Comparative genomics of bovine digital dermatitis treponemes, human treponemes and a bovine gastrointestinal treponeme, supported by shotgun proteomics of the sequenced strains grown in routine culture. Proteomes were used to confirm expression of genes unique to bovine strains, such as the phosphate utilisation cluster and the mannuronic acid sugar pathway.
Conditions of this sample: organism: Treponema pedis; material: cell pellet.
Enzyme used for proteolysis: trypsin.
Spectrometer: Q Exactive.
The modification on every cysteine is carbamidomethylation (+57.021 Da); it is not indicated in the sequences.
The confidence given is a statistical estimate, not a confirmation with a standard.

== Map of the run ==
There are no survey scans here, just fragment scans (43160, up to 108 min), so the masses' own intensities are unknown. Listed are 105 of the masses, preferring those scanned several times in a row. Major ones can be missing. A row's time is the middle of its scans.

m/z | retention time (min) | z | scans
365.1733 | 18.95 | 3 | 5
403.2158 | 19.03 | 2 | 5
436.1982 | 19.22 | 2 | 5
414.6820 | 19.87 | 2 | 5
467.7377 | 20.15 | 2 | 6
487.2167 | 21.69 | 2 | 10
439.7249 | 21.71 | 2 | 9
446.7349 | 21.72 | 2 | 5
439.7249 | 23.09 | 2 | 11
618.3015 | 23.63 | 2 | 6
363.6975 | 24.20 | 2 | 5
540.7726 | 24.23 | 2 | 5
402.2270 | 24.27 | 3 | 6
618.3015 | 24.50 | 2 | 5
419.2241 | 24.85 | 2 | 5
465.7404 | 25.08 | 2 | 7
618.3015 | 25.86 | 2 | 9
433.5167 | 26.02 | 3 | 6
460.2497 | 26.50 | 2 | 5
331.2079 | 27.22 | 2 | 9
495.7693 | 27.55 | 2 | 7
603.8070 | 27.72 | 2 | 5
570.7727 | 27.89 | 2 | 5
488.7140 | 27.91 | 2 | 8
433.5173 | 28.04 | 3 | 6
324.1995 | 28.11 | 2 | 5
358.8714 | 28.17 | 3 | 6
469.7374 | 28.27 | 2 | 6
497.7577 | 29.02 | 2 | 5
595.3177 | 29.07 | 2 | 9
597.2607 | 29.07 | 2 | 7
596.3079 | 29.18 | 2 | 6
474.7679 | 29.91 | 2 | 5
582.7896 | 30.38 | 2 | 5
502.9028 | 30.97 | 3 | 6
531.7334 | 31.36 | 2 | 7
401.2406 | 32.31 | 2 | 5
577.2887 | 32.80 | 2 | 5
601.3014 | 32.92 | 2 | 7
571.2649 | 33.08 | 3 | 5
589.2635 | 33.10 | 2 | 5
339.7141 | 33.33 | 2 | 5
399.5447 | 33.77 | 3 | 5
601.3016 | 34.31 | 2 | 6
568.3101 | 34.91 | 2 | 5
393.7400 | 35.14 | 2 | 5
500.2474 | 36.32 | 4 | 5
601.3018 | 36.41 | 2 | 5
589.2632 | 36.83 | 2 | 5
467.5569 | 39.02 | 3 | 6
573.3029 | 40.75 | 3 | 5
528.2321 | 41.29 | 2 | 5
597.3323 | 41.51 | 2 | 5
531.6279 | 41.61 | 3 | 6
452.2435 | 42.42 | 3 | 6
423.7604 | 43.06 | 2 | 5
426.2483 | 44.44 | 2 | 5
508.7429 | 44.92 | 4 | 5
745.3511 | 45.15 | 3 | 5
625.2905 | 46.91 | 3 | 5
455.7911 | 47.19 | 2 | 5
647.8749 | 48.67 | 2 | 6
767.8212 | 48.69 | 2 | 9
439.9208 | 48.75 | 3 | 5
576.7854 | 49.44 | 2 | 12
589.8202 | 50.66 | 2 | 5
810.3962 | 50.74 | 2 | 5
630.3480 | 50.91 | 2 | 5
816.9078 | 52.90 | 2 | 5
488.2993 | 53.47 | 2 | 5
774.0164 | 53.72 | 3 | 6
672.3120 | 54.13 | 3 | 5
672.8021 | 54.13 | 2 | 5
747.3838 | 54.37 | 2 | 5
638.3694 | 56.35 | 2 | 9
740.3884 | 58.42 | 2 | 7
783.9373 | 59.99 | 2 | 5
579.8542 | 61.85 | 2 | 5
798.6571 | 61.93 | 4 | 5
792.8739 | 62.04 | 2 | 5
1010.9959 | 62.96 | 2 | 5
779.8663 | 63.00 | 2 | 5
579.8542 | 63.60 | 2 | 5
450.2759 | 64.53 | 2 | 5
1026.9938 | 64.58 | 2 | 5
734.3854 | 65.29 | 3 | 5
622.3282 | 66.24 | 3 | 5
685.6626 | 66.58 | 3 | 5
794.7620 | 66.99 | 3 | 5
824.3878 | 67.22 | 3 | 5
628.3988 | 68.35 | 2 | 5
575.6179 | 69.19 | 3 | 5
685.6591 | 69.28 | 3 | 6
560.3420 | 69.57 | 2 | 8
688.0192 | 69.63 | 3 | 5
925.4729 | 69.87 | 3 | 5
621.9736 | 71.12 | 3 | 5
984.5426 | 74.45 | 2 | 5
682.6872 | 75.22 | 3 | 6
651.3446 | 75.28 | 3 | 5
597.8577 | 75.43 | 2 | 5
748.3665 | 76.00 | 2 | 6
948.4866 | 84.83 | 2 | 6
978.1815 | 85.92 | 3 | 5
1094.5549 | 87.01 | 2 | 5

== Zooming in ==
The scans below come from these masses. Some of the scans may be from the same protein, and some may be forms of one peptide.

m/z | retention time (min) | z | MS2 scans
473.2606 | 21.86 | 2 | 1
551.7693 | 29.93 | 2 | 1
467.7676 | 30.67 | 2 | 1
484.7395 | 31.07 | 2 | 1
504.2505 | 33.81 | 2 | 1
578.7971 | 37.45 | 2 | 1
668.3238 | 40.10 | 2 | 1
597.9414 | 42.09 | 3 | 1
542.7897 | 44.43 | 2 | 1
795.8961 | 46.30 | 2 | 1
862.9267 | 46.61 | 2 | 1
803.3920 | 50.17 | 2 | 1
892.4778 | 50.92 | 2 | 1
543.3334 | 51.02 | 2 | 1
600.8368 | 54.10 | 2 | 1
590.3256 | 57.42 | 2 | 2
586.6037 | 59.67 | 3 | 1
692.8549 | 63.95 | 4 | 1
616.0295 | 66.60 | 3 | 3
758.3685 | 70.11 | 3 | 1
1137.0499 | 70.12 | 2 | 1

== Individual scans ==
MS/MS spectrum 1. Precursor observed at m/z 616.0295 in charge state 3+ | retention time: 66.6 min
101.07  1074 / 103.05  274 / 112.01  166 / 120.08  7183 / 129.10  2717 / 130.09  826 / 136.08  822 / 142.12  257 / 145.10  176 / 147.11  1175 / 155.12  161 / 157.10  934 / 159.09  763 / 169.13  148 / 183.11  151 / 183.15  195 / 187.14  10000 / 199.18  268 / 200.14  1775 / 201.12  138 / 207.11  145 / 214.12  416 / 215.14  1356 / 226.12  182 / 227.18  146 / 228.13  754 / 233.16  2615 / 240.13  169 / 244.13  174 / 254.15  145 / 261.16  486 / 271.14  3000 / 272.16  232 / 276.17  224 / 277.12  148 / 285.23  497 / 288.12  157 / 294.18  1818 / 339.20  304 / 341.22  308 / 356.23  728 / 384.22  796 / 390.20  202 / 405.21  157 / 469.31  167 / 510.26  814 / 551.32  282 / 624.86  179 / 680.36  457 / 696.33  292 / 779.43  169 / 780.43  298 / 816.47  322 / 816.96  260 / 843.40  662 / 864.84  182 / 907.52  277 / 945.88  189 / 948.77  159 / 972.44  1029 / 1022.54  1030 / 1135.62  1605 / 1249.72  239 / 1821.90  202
Assigned peaks: 120.08 -> immonium F, 129.10 -> y(1)-18, 130.09 -> y(1)-17, 147.11 -> y(1), 157.10 -> int GV, 183.11 -> int TV-18, 187.14 -> a(2), 199.18 -> int II-28, 200.14 -> int NI-28, 201.12 -> int TV, 214.12 -> int VN, 215.14 -> b(2), 227.18 -> int II, 228.13 -> int NI, 244.13 -> int DK, 254.15 -> b(3)-18, 271.14 -> int GVN, 272.16 -> b(3), 276.17 -> y(2)-18, 288.12 -> int EGT, 294.18 -> y(2), 341.22 -> int NII, 384.22 -> int LGVN, 405.21 -> int GTVF, 551.32 -> y(5), 624.86 -> y(11)^2, 680.36 -> y(6), 779.43 -> y(7), 816.47 -> y(15)^2, 907.52 -> y(8), 1022.54 -> y(9), 1135.62 -> y(10)
Likeliest peptide: TLGVNIILDKVEGTVFK
How sure: very high, 99%
Next best: none found
Protein: Solute-binding family 5 protein (TPE_0986, S5ZLM5, Treponema pedis)

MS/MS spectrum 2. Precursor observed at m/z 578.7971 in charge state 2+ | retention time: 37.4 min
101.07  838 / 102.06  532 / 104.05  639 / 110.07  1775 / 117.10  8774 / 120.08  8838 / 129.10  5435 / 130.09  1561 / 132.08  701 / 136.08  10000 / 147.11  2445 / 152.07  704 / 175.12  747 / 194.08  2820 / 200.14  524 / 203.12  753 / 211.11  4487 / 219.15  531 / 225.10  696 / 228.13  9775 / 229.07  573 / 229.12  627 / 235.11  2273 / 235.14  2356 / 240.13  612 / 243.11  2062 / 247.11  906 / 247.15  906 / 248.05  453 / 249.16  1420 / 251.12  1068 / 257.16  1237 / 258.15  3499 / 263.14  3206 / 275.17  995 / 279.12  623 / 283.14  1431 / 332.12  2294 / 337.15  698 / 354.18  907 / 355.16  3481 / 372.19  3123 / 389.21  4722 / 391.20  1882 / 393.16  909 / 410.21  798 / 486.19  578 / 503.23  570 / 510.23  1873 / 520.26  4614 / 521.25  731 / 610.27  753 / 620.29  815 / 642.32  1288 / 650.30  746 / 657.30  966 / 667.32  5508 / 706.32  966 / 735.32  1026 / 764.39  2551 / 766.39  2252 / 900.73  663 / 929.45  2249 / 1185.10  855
Assigned peaks: 101.07 -> immonium Q, 104.05 -> immonium M, 120.08 -> immonium F, 129.10 -> y(1)-18, 130.09 -> y(1)-17, 136.08 -> immonium Y, 147.11 -> y(1), 200.14 -> a(2), 211.11 -> b(2)-17, 219.15 -> int VF-28, 228.13 -> b(2), 235.14 -> int YV-28, 243.11 -> int NQ, 247.15 -> int VF, 251.12 -> int FM-28, 257.16 -> y(2)-18, 258.15 -> y(2)-17, 263.14 -> int YV, 275.17 -> y(2), 279.12 -> int FM, 372.19 -> y(3)-17, 389.21 -> y(3), 391.20 -> b(3), 393.16 -> int FMN, 410.21 -> int YVF, 503.23 -> y(4)-17, 520.26 -> y(4), 650.30 -> y(5)-17, 667.32 -> y(5), 766.39 -> y(6), 929.45 -> y(7)
Likeliest peptide: VQYVFMNQK
How sure: very high, 99%
Next best: none found
Protein: Solute-binding family 5 protein (TPE_0986, S5ZLM5, Treponema pedis)

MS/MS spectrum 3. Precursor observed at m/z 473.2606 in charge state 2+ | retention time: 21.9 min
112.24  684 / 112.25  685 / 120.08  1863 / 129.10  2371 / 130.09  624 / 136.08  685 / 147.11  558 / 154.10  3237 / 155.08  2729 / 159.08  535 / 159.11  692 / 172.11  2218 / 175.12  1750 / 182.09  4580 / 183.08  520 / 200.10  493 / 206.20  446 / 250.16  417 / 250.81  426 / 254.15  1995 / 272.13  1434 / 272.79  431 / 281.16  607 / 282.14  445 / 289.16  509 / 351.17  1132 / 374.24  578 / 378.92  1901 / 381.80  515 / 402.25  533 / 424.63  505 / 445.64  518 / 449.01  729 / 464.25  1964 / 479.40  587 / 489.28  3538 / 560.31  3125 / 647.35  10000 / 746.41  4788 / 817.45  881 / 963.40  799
Assigned peaks: 159.08 -> int SA, 172.11 -> a(2), 175.12 -> y(1), 182.09 -> b(2)-18, 183.08 -> b(2)-17, 200.10 -> b(2), 272.13 -> y(2)-17, 281.16 -> b(3)-18, 282.14 -> b(3)-17, 289.16 -> y(2), 402.25 -> y(3), 464.25 -> precursor-18^2, 489.28 -> y(4), 560.31 -> y(5), 647.35 -> y(6), 746.41 -> y(7), 817.45 -> y(8)
Likeliest peptide: QAVSASLNR
How sure: very high, 99%
Next best: none found
Protein: Solute-binding family 5 protein (TPE_0986, S5ZLM5, Treponema pedis)

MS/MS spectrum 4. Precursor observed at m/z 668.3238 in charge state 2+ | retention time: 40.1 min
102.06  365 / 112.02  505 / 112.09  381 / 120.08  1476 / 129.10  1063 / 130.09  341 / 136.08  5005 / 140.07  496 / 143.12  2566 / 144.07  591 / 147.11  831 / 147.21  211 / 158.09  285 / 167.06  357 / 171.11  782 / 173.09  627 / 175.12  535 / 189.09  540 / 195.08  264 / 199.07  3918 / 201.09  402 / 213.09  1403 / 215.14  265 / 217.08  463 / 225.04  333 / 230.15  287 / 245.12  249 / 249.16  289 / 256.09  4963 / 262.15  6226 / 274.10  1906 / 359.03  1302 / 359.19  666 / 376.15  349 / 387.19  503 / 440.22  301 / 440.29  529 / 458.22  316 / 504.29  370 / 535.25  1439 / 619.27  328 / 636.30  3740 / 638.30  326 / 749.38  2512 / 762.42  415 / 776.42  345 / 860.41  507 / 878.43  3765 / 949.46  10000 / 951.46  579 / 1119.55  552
Assigned peaks: 102.06 -> immonium E, 112.09 -> immonium R-17, 143.12 -> int GI-28, 158.09 -> y(1)-17, 171.11 -> int GI, 173.09 -> int AE-28, 175.12 -> y(1), 189.09 -> a(2), 199.07 -> b(2)-18, 201.09 -> int AE, 215.14 -> int IT, 217.08 -> b(2), 245.12 -> y(2)-17, 256.09 -> b(3)-18, 262.15 -> y(2), 274.10 -> b(3), 359.19 -> a(4), 387.19 -> b(4), 458.22 -> b(5), 535.25 -> y(5), 619.27 -> y(6)-17, 636.30 -> y(6), 749.38 -> y(7), 860.41 -> y(8)-18, 878.43 -> y(8), 949.46 -> y(9), 1119.55 -> y(11)
Likeliest peptide: DTGIAEITGTDSR
How sure: very high, 99%
Next best: none found
Protein: Solute-binding family 5 protein (TPE_0986, S5ZLM5, Treponema pedis)

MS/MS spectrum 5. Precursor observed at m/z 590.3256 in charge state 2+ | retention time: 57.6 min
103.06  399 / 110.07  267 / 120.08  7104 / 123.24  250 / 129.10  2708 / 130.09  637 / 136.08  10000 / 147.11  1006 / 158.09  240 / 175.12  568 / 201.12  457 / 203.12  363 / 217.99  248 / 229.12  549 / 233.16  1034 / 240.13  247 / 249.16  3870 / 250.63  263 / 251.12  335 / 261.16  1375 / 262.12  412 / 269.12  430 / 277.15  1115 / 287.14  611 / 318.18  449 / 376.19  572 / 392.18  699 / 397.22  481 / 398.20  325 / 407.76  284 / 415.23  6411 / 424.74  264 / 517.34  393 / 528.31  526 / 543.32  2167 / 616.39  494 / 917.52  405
Assigned peaks: 120.08 -> immonium F, 129.10 -> y(1)-18, 130.09 -> y(1)-17, 136.08 -> immonium Y, 147.11 -> y(1), 201.12 -> int LD-28, 229.12 -> int LD, 249.16 -> a(2), 261.16 -> y(2), 269.12 -> int PGN, 277.15 -> b(2), 318.18 -> y(3), 376.19 -> int DLF, 392.18 -> b(3), 397.22 -> y(4)-18, 398.20 -> y(4)-17, 415.23 -> y(4), 528.31 -> y(5)
Likeliest peptide: YLDLFLPGNK
How sure: very high, 99%
Next best: none found
Protein: Solute-binding family 5 protein (TPE_0986, S5ZLM5, Treponema pedis)

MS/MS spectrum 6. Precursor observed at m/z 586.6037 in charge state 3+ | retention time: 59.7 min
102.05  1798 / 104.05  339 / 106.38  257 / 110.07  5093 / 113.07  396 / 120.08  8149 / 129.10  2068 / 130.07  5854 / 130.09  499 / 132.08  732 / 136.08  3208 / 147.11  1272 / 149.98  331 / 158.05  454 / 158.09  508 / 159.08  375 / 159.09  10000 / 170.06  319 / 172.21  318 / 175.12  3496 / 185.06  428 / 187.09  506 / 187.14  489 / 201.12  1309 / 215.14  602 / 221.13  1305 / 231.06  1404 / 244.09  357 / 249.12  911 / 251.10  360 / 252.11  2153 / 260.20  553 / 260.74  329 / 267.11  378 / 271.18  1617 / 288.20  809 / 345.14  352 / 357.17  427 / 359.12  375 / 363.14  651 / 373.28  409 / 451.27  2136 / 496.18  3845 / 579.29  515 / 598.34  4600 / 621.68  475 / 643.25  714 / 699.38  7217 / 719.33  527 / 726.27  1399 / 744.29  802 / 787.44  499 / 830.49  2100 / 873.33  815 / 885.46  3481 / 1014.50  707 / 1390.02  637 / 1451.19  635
Assigned peaks: 102.05 -> immonium E, 110.07 -> immonium H, 120.08 -> immonium F, 136.08 -> immonium Y, 158.09 -> y(1)-17, 159.09 -> immonium W, 175.12 -> y(1), 221.13 -> int FT-28, 244.09 -> int NE, 249.12 -> int FT, 252.11 -> b(2), 271.18 -> y(2)-17, 288.20 -> y(2), 359.12 -> int NED, 363.14 -> b(3)-18, 451.27 -> y(3), 496.18 -> b(4), 598.34 -> y(4), 643.25 -> b(5), 699.38 -> y(5), 726.27 -> b(6)-18, 744.29 -> b(6), 873.33 -> b(7), 885.46 -> y(6), 1014.50 -> y(7)
Likeliest peptide: HNEDFTEWTFYLR
How sure: very high, 99%
Next best: none found
Protein: Solute-binding family 5 protein (TPE_0986, S5ZLM5, Treponema pedis)

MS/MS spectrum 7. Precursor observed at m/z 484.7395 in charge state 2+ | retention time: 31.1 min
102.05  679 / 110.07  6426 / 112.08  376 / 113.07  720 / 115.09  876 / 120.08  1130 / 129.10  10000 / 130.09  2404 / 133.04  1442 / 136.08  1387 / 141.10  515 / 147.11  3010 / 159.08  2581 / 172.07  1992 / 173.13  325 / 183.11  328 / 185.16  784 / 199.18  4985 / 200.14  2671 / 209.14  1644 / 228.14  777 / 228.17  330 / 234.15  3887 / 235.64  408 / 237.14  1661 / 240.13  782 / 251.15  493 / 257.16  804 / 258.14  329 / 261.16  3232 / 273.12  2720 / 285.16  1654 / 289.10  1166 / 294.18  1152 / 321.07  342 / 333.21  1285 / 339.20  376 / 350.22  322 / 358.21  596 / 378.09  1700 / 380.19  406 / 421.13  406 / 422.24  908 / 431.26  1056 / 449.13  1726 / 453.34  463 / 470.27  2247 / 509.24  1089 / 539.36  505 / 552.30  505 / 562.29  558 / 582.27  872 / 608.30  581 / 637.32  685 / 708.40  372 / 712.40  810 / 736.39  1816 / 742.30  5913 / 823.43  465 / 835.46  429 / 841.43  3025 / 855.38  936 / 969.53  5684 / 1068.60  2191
Assigned peaks: 120.08 -> immonium F, 129.10 -> y(1)-18, 130.09 -> y(1)-17, 133.04 -> immonium C(cam), 147.11 -> y(1), 199.18 -> a(2), 289.10 -> int CGA, 294.18 -> y(2), 378.09 -> int CCG, 422.24 -> y(4), 449.13 -> int CCGA, 582.27 -> y(5), 742.30 -> y(6), 855.38 -> y(7)
Likeliest peptide: IICCGAFK
How sure: very high, 99%
Next best: none found
Protein: Solute-binding family 5 protein (TPE_0986, S5ZLM5, Treponema pedis)
Likely co-fragmented peptide: TGNIVKEEIHVSK (3+, m/z 485.27): 159.08 -> b(2), 234.15 -> y(2), 273.12 -> b(3), 333.21 -> y(3), 470.27 -> y(4), 712.40 -> y(6), 969.53 -> y(8), 1068.60 -> y(9)

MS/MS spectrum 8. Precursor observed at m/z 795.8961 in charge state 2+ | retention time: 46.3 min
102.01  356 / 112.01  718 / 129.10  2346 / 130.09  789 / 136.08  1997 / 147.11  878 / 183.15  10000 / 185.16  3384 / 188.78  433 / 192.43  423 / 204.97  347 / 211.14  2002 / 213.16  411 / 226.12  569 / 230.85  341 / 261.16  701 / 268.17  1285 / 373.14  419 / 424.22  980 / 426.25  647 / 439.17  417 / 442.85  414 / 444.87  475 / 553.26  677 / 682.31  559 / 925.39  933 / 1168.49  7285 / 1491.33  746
Assigned peaks: 129.10 -> y(1)-18, 130.09 -> y(1)-17, 136.08 -> immonium Y, 147.11 -> y(1), 183.15 -> int PI-28, 185.16 -> a(2), 211.14 -> int PI, 213.16 -> b(2), 261.16 -> y(2), 268.17 -> int PIG, 373.14 -> int ENE, 424.22 -> y(3), 553.26 -> y(4), 682.31 -> y(5), 925.39 -> y(7), 1168.49 -> y(9)
Likeliest peptide: IVPIGWENEEYNK
How sure: very high, 99%
Next best: none found
Protein: Solute-binding family 5 protein (TPE_0986, S5ZLM5, Treponema pedis)

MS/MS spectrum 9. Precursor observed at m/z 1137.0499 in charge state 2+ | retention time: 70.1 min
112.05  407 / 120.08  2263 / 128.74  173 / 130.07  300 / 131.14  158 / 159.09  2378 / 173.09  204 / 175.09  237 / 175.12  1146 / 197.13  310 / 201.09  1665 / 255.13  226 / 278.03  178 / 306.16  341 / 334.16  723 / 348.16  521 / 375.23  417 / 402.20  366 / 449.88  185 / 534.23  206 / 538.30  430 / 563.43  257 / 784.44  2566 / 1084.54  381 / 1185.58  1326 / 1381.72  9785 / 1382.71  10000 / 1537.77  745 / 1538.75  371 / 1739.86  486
Assigned peaks: 120.08 -> immonium F, 159.09 -> immonium W, 173.09 -> a(2), 175.12 -> y(1), 197.13 -> int VP, 201.09 -> b(2), 306.16 -> int FW-28, 334.16 -> int FW, 348.16 -> b(3), 375.23 -> y(3), 534.23 -> b(4), 538.30 -> y(4), 784.44 -> y(6), 1084.54 -> y(9), 1185.58 -> y(10), 1381.72 -> y(12), 1382.71 -> y(12) 13C, 1739.86 -> y(16)
Likeliest peptide: EAFWSDGVPVTANDFVYSIR
How sure: very high, 99%
Next best: none found
Protein: Solute-binding family 5 protein (TPE_0986, S5ZLM5, Treponema pedis)

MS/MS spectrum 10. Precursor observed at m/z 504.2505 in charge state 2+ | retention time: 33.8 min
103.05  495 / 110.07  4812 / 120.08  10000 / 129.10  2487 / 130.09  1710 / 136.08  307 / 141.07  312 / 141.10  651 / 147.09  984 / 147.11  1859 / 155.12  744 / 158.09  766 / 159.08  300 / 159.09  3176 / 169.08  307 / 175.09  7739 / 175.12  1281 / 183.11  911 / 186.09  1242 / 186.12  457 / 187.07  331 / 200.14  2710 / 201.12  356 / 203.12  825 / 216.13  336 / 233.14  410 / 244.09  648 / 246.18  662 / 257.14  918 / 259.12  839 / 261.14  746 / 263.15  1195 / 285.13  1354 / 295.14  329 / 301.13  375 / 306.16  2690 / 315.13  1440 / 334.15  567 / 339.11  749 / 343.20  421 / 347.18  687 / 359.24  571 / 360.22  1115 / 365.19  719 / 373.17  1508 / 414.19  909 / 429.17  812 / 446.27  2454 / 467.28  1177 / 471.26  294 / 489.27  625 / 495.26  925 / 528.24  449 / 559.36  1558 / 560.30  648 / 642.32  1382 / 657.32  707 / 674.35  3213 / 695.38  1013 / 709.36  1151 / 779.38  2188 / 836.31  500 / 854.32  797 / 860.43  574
Assigned peaks: 120.08 -> immonium F, 129.10 -> y(1)-18, 130.09 -> y(1)-17, 147.11 -> y(1), 159.09 -> immonium W, 246.18 -> y(2), 306.16 -> a(2), 315.13 -> int NAE, 334.15 -> b(2), 343.20 -> y(3)-17, 360.22 -> y(3), 429.17 -> int NAEN, 471.26 -> y(4)-18, 489.27 -> y(4), 560.30 -> y(5), 657.32 -> y(6)-17, 674.35 -> y(6), 860.43 -> y(7)
Likeliest peptide: FWNAENVK
How sure: very high, 99%
Next best: none found
Protein: Solute-binding family 5 protein (TPE_0986, S5ZLM5, Treponema pedis)

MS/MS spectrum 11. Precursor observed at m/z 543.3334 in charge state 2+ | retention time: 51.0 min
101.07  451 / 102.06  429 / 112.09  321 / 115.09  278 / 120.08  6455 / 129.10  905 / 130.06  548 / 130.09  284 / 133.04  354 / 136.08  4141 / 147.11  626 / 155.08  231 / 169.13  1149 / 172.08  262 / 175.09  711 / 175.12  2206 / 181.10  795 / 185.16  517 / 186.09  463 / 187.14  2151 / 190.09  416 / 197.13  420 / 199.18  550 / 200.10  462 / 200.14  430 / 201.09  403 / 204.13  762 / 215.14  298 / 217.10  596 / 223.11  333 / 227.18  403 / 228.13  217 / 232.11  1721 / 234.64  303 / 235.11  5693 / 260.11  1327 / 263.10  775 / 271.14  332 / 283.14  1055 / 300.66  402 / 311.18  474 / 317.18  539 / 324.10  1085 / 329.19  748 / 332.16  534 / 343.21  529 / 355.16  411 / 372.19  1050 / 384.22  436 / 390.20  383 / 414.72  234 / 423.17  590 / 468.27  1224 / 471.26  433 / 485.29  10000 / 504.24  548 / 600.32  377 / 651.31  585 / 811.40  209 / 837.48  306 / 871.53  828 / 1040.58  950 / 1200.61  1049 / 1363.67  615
Assigned peaks: 129.10 -> y(1)-18, 130.09 -> y(1)-17, 147.11 -> y(1), 187.14 -> a(2), 197.13 -> b(2)-18, 215.14 -> b(2), 871.53 -> y(8)
Likeliest peptide: TLGVNIILDK
How sure: low, 60%
Next best: none of these (low, 40%)
Protein: Solute-binding family 5 protein (TPE_0986, S5ZLM5, Treponema pedis), if the peptide is right
Likely co-fragmented peptide: DFYCVILDDPGRR (3+, m/z 542.60): 175.12 -> y(1), 263.10 -> b(2), 485.29 -> y(4), 600.32 -> y(5), 1040.58 -> y(9), 1200.61 -> y(10), 1363.67 -> y(11)

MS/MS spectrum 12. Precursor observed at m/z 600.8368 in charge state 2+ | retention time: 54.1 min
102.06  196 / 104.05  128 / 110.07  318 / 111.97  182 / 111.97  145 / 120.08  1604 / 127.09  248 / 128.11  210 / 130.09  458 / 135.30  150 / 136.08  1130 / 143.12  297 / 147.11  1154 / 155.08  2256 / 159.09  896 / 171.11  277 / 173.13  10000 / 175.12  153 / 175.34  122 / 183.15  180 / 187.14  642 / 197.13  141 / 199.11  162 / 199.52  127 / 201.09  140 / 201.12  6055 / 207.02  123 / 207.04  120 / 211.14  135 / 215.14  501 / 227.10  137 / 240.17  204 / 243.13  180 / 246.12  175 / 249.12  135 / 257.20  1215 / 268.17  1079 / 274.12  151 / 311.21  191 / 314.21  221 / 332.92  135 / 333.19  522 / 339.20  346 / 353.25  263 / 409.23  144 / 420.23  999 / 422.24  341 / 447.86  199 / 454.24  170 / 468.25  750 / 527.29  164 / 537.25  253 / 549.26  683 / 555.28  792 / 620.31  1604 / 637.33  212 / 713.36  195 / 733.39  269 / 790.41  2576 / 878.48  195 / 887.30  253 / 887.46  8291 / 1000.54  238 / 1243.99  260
Assigned peaks: 102.06 -> immonium E, 127.09 -> int PG-28, 130.09 -> y(1)-17, 143.12 -> int GI-28, 147.11 -> y(1), 155.08 -> int PG, 159.09 -> immonium W, 171.11 -> int GI, 173.13 -> a(2), 183.15 -> int LP-28, 201.09 -> int AE, 201.12 -> b(2), 211.14 -> int LP, 268.17 -> int LPG, 314.21 -> b(3), 333.19 -> y(2), 339.20 -> int PGIA, 420.23 -> y(3), 468.25 -> int PGIAE, 549.26 -> y(4), 555.28 -> int PGIAES, 620.31 -> y(5), 733.39 -> y(6), 790.41 -> y(7), 887.46 -> y(8), 1000.54 -> y(9)
Likeliest peptide: SILPGIAESWK
How sure: very high, 99%
Next best: none found
Protein: Solute-binding family 5 protein (TPE_0986, S5ZLM5, Treponema pedis)

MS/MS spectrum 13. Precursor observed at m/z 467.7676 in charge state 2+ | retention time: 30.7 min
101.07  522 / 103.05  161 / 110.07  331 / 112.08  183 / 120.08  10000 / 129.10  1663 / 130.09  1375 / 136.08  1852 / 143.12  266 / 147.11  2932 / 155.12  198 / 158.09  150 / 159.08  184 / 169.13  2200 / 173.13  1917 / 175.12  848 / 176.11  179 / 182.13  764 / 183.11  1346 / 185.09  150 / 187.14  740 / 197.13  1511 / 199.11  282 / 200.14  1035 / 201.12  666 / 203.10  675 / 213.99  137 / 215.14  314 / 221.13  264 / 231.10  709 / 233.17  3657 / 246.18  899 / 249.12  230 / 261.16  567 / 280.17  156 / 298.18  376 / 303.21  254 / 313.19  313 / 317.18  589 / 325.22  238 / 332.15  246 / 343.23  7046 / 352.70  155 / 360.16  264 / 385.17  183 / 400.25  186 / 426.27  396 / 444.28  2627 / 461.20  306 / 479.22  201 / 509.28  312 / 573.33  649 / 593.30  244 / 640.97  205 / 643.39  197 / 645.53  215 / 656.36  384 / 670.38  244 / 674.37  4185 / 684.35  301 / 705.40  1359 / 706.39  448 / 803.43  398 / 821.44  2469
Assigned peaks: 120.08 -> immonium F, 129.10 -> y(1)-18, 130.09 -> y(1)-17, 147.11 -> y(1), 169.13 -> int PV-28, 197.13 -> int PV, 199.11 -> int TP, 203.10 -> int TE-28, 221.13 -> int FT-28, 231.10 -> int TE, 233.17 -> a(2), 246.18 -> y(2), 249.12 -> int FT, 261.16 -> b(2), 280.17 -> int TPV-18, 298.18 -> int TPV, 325.22 -> y(3)-18, 332.15 -> int TET, 343.23 -> y(3), 426.27 -> y(4)-18, 444.28 -> y(4), 479.22 -> int FTET, 573.33 -> y(5), 656.36 -> y(6)-18, 674.37 -> y(6), 803.43 -> y(7)-18, 821.44 -> y(7)
Likeliest peptide: IFTETPVK
How sure: very high, 99%
Next best: none found
Protein: Solute-binding family 5 protein (TPE_0986, S5ZLM5, Treponema pedis)

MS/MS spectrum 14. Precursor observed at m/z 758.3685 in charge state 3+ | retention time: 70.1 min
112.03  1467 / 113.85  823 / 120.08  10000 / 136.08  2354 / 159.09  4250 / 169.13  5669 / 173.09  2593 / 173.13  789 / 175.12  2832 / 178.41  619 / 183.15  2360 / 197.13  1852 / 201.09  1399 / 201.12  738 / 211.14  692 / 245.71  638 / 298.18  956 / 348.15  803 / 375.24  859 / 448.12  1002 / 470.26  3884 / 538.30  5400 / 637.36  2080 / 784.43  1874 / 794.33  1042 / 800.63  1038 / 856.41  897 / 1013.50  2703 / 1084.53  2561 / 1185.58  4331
The same neutral mass as scan 9, in a different charge state and at about the same time. Shared peaks include that scan's b(2), b(3), y(1), y(3), y(4), y(6), y(9) and y(10).
Assigned peaks: 120.08 -> immonium F, 136.08 -> immonium Y, 159.09 -> immonium W, 169.13 -> int VP-28, 173.09 -> a(2), 173.13 -> int VT-28, 175.12 -> y(1), 197.13 -> int VP, 201.09 -> b(2), 201.12 -> int VT, 298.18 -> int PVT, 348.15 -> b(3), 375.24 -> y(3), 538.30 -> y(4), 637.36 -> y(5), 784.43 -> y(6), 1013.50 -> y(8), 1084.53 -> y(9), 1185.58 -> y(10)
Likeliest peptide: EAFWSDGVPVTANDFVYSIR
How sure: very high, 99%
Next best: none found
Protein: Solute-binding family 5 protein (TPE_0986, S5ZLM5, Treponema pedis)

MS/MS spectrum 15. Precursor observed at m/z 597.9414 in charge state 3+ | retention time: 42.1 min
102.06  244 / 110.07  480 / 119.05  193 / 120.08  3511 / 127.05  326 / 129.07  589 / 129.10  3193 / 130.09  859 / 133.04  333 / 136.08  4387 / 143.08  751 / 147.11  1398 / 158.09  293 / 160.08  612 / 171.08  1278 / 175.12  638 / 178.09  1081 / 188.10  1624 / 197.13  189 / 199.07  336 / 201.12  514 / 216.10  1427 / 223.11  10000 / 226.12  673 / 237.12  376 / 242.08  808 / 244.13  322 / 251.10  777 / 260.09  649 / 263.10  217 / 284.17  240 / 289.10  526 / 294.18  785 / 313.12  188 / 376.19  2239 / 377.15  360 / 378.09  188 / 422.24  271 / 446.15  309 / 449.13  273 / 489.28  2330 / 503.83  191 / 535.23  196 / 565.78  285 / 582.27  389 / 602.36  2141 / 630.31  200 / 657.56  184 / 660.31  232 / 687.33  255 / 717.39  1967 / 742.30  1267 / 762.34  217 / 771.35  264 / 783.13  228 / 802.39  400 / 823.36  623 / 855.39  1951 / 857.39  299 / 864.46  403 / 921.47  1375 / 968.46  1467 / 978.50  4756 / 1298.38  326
Against scan 7, the neutral mass is about 823.34 Da heavier. Recurring here: that scan's y(1), y(2), y(4), y(5), y(6) and y(7).
Assigned peaks: 120.08 -> immonium F, 129.07 -> int GA, 129.10 -> y(1)-18, 130.09 -> y(1)-17, 133.04 -> immonium C(cam), 136.08 -> immonium Y, 147.11 -> y(1), 223.11 -> a(2), 242.08 -> int GSD-18, 244.13 -> int DK, 251.10 -> b(2), 260.09 -> int GSD, 289.10 -> int CGA, 294.18 -> y(2), 377.15 -> b(4)-18, 378.09 -> int CCG, 422.24 -> y(4), 449.13 -> int CCGA, 582.27 -> y(5), 742.30 -> y(6), 762.34 -> y(14)-18^2, 771.35 -> y(14)^2, 823.36 -> b(15)^2, 855.39 -> y(7), 968.46 -> y(8)
Likeliest peptide: SYGSDADKIICCGAFK
How sure: very high, 99%
Next best: none found
Protein: Solute-binding family 5 protein (TPE_0986, S5ZLM5, Treponema pedis)
Likely co-fragmented peptide: NTGGFDIIGSGR (2+, m/z 597.30): 175.12 -> y(1), 216.10 -> b(2), 376.19 -> y(4), 489.28 -> y(5), 602.36 -> y(6), 717.39 -> y(7), 864.46 -> y(8), 921.47 -> y(9), 978.50 -> y(10)

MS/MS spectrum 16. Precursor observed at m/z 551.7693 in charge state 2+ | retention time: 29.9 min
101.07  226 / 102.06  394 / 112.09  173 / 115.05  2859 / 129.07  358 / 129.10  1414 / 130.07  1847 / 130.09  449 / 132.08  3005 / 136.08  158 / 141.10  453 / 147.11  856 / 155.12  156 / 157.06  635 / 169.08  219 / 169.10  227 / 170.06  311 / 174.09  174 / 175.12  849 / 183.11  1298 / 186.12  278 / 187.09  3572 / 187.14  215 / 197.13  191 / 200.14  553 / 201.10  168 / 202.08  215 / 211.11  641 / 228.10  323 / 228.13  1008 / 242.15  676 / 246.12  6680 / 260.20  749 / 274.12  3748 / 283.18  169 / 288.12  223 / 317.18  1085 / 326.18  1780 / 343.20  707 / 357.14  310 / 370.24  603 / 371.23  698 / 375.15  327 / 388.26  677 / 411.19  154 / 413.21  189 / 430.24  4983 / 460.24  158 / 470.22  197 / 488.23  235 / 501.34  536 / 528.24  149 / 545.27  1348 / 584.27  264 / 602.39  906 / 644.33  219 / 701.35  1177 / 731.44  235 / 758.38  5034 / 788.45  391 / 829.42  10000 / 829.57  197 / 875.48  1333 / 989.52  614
Assigned peaks: 101.07 -> int AG-28, 112.09 -> immonium R-17, 115.05 -> int GG, 129.07 -> int AG, 141.10 -> int PA-28, 169.10 -> int PA, 175.12 -> y(1), 246.12 -> a(2), 274.12 -> b(2), 326.18 -> y(3)-17, 343.20 -> y(3), 413.21 -> y(4)-17, 430.24 -> y(4), 528.24 -> y(5)-17, 545.27 -> y(5), 644.33 -> y(6), 701.35 -> y(7), 758.38 -> y(8), 829.42 -> y(9)
Likeliest peptide: SWAGGVDSPAR
How sure: very high, 99%
Next best: none found
Protein: Solute-binding family 5 protein (TPE_0986, S5ZLM5, Treponema pedis)

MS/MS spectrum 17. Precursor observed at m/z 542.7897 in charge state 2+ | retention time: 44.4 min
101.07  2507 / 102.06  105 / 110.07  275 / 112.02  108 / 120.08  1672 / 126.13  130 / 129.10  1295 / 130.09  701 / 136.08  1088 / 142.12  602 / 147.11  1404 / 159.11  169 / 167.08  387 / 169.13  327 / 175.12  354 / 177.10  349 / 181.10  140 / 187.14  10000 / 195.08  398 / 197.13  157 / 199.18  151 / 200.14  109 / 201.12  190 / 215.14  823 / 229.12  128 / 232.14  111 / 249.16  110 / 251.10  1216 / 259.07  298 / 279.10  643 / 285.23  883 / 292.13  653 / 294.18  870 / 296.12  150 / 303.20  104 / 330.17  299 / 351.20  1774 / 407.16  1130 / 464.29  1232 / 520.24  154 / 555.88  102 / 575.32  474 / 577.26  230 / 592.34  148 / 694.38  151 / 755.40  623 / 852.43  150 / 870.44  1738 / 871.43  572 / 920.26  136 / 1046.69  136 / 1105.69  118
Assigned peaks: 120.08 -> immonium F, 129.10 -> y(1)-18, 130.09 -> y(1)-17, 136.08 -> immonium Y, 147.11 -> y(1), 187.14 -> a(2), 197.13 -> b(2)-18, 201.12 -> int LD-28, 215.14 -> b(2), 229.12 -> int LD, 251.10 -> int DY-28, 279.10 -> int DY, 292.13 -> int YQ, 294.18 -> y(2), 330.17 -> b(3), 351.20 -> y(3), 407.16 -> int DYQ, 464.29 -> y(4), 520.24 -> int LDYQ, 575.32 -> y(5)-17, 592.34 -> y(5), 755.40 -> y(6), 852.43 -> y(7)-18, 870.44 -> y(7)
Likeliest peptide: TLDYQIGFK
How sure: very high, 99%
Next best: none found
Protein: Solute-binding family 5 protein (TPE_0986, S5ZLM5, Treponema pedis)

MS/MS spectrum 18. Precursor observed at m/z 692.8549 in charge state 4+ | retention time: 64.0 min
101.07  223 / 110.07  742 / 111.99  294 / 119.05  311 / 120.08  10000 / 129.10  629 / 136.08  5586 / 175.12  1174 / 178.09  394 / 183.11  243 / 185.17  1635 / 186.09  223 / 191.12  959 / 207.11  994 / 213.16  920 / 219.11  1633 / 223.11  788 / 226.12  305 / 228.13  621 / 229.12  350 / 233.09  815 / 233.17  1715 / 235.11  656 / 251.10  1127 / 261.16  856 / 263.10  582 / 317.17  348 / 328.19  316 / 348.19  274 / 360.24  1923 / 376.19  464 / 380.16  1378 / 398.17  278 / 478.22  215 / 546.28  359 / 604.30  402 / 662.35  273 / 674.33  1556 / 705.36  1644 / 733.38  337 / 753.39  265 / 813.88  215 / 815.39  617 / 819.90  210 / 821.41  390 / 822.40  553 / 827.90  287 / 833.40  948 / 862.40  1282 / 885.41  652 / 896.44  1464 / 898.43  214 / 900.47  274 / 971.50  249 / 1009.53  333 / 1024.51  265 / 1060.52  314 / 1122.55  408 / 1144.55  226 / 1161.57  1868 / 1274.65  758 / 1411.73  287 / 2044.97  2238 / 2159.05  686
Assigned peaks: 101.07 -> immonium Q, 110.07 -> immonium H, 120.08 -> immonium F, 136.08 -> immonium Y, 175.12 -> y(1), 185.17 -> int IV-28, 207.11 -> int SF-28, 213.16 -> int IV, 223.11 -> a(2), 228.13 -> int IN, 229.12 -> int LD, 233.09 -> b(2)-18, 233.17 -> int FI-28, 235.11 -> int SF, 251.10 -> b(2), 261.16 -> int FI, 328.19 -> int VLD, 348.19 -> int SFI, 360.24 -> y(3), 380.16 -> b(3)-18, 398.17 -> b(3), 604.30 -> y(5), 705.36 -> y(6), 753.39 -> y(19)^3, 815.39 -> y(7)-18, 827.90 -> y(14)^2, 833.40 -> y(7), 1060.52 -> y(9), 1144.55 -> y(10)-17, 1161.57 -> y(10), 1274.65 -> y(11), 1411.73 -> y(12), 2159.05 -> y(18)
Likeliest peptide: YSFIVLDYINEHLTNIQTEDGKR
How sure: very high, 99%
Next best: none found
Protein: Solute-binding family 5 protein (TPE_0986, S5ZLM5, Treponema pedis)

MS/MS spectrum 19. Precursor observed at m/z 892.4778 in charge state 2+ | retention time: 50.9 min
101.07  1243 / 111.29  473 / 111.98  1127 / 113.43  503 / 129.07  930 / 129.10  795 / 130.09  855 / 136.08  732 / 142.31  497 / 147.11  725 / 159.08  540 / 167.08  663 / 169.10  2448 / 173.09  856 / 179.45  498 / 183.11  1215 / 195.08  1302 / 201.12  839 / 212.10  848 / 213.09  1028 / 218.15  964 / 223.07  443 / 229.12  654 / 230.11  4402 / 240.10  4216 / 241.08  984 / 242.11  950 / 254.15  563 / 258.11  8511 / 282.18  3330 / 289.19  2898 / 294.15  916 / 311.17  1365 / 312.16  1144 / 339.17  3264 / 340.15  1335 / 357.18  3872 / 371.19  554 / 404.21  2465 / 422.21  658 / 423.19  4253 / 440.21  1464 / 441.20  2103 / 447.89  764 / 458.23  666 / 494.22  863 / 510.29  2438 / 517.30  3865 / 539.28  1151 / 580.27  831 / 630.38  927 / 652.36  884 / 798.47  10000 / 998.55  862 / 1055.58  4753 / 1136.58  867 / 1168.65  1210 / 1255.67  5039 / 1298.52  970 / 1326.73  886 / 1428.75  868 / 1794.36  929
Assigned peaks: 101.07 -> a(1), 129.07 -> int GA, 129.10 -> y(1)-18, 130.09 -> y(1)-17, 147.11 -> y(1), 159.08 -> int AS, 169.10 -> int PA, 173.09 -> int TA, 201.12 -> y(2)-17, 218.15 -> y(2), 229.12 -> int EV, 230.11 -> a(2), 240.10 -> b(2)-18, 241.08 -> b(2)-17, 258.11 -> b(2), 282.18 -> int PAI, 289.19 -> y(3), 339.17 -> b(3)-18, 340.15 -> b(3)-17, 357.18 -> b(3), 371.19 -> int LGAE, 404.21 -> y(4), 440.21 -> b(4)-18, 441.20 -> b(4)-17, 458.23 -> b(4), 510.29 -> int PAILD, 517.30 -> y(5), 630.38 -> y(6), 798.47 -> y(8), 998.55 -> y(10), 1055.58 -> y(11), 1168.65 -> y(12), 1255.67 -> y(13), 1326.73 -> y(14)
Likeliest peptide: QEVTASLGAEPAILDAAK
How sure: very high, 99%
Next best: none found
Protein: Solute-binding family 5 protein (TPE_0986, S5ZLM5, Treponema pedis)

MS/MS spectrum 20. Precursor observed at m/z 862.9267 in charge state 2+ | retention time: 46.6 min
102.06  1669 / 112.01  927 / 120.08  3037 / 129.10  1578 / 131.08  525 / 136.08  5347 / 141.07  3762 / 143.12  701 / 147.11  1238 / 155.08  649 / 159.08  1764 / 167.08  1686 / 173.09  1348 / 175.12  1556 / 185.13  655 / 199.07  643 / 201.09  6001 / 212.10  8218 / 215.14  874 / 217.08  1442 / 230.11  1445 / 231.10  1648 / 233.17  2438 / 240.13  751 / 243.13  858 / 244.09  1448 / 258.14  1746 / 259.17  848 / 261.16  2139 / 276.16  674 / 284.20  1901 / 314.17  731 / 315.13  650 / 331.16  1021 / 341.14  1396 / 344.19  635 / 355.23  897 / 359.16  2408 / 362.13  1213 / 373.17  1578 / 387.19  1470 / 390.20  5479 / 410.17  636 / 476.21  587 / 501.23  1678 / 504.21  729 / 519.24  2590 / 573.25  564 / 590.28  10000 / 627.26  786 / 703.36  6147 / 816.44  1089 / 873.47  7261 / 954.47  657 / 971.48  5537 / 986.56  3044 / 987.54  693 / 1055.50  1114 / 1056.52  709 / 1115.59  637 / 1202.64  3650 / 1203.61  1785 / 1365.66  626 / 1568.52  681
Assigned peaks: 102.06 -> immonium E, 129.10 -> y(1)-18, 131.08 -> a(2), 136.08 -> immonium Y, 141.07 -> b(2)-18, 147.11 -> y(1), 155.08 -> int TA-18, 159.08 -> b(2), 173.09 -> int TA, 185.13 -> int IA, 199.07 -> int SE-18, 201.09 -> int AE, 212.10 -> b(3)-18, 215.14 -> int EI-28, 217.08 -> int SE, 230.11 -> b(3), 243.13 -> int EI, 244.09 -> int EN, 258.14 -> y(2)-18, 276.16 -> y(2), 284.20 -> int IGI, 314.17 -> int IAE, 315.13 -> int AEN, 331.16 -> a(4), 341.14 -> b(4)-18, 355.23 -> int GIIA, 359.16 -> b(4), 373.17 -> y(3)-17, 387.19 -> int SEIG, 390.20 -> y(3), 501.23 -> y(4)-18, 504.21 -> b(5)-18, 519.24 -> y(4), 573.25 -> y(5)-17, 590.28 -> y(5), 703.36 -> y(6), 816.44 -> y(7), 873.47 -> y(8), 986.56 -> y(9), 1115.59 -> y(10), 1202.64 -> y(11)
Likeliest peptide: GTAEYSEIGIIAENEK via the M+1 peak
How sure: very high, 99%
Next best: none found
Protein: Solute-binding family 5 protein (TPE_0986, S5ZLM5, Treponema pedis)

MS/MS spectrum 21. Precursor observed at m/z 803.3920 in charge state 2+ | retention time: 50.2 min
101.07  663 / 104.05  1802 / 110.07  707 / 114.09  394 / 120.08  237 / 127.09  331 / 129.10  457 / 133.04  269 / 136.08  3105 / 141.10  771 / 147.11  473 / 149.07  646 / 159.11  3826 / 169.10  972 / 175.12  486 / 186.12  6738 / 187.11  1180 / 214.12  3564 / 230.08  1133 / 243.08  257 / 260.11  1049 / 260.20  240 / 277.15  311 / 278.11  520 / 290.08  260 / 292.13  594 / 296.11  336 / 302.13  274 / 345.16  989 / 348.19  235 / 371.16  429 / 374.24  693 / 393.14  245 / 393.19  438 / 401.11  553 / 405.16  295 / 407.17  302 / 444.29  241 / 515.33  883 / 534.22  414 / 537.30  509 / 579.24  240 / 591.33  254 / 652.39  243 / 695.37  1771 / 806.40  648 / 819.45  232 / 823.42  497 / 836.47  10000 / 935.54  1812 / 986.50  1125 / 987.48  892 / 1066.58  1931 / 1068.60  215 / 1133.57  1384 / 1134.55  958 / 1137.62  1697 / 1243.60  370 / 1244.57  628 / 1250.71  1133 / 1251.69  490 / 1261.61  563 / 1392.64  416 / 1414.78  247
Assigned peaks: 101.07 -> immonium Q, 104.05 -> immonium M, 120.08 -> immonium F, 129.10 -> y(1)-18, 136.08 -> immonium Y, 147.11 -> y(1), 186.12 -> a(2), 214.12 -> b(2), 260.20 -> y(2), 345.16 -> b(3), 348.19 -> y(6)^2, 374.24 -> y(3), 407.17 -> int MQF, 537.30 -> y(4), 695.37 -> y(6), 806.40 -> y(7)-17, 823.42 -> y(7), 986.50 -> y(8), 1133.57 -> y(9), 1243.60 -> y(10)-18, 1244.57 -> y(10)-17, 1261.61 -> y(10), 1392.64 -> y(11)
Likeliest peptide: NVMQFYQGTYNLK
How sure: very high, 99%
Next best: none found
Protein: Solute-binding family 5 protein (TPE_0986, S5ZLM5, Treponema pedis)

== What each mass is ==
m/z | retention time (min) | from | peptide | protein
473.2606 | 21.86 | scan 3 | QAVSASLNR | Solute-binding family 5 protein (S5ZLM5)
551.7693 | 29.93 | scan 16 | SWAGGVDSPAR | Solute-binding family 5 protein (S5ZLM5)
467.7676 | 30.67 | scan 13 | IFTETPVK | Solute-binding family 5 protein (S5ZLM5)
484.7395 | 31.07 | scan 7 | IICCGAFK | Solute-binding family 5 protein (S5ZLM5)
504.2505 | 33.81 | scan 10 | FWNAENVK | Solute-binding family 5 protein (S5ZLM5)
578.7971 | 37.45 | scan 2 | VQYVFMNQK | Solute-binding family 5 protein (S5ZLM5)
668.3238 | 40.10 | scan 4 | DTGIAEITGTDSR | Solute-binding family 5 protein (S5ZLM5)
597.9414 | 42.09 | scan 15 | SYGSDADKIICCGAFK | Solute-binding family 5 protein (S5ZLM5)
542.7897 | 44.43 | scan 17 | TLDYQIGFK | Solute-binding family 5 protein (S5ZLM5)
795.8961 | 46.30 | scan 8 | IVPIGWENEEYNK | Solute-binding family 5 protein (S5ZLM5)
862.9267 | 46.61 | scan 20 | GTAEYSEIGIIAENEK via the M+1 peak | Solute-binding family 5 protein (S5ZLM5)
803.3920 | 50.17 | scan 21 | NVMQFYQGTYNLK | Solute-binding family 5 protein (S5ZLM5)
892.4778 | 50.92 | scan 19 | QEVTASLGAEPAILDAAK | Solute-binding family 5 protein (S5ZLM5)
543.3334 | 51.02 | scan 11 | TLGVNIILDK (uncertain) | Solute-binding family 5 protein (S5ZLM5), if the peptide is right
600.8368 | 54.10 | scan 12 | SILPGIAESWK | Solute-binding family 5 protein (S5ZLM5)
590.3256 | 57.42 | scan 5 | YLDLFLPGNK | Solute-binding family 5 protein (S5ZLM5)
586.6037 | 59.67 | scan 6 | HNEDFTEWTFYLR | Solute-binding family 5 protein (S5ZLM5)
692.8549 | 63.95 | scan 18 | YSFIVLDYINEHLTNIQTEDGKR | Solute-binding family 5 protein (S5ZLM5)
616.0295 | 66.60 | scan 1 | TLGVNIILDKVEGTVFK | Solute-binding family 5 protein (S5ZLM5)
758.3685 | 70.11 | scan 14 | EAFWSDGVPVTANDFVYSIR | Solute-binding family 5 protein (S5ZLM5)
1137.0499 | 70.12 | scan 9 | EAFWSDGVPVTANDFVYSIR | Solute-binding family 5 protein (S5ZLM5)

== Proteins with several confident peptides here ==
- Scans 1, 2, 3, 4, 5, 6, 7, 8, 9, 10, 12, 13, 14, 15, 16, 17, 18, 19, 20 and 21: 19 peptides of Solute-binding family 5 protein (TPE_0986, S5ZLM5, Treponema pedis). These scans cover residues 36-53, 58-124, 151-166, 170-177, 200-215, 233-240, 281-302, 313-321, 414-430, 435-477 and 527-539 of its 545 residues. Scan 11 may belong here too.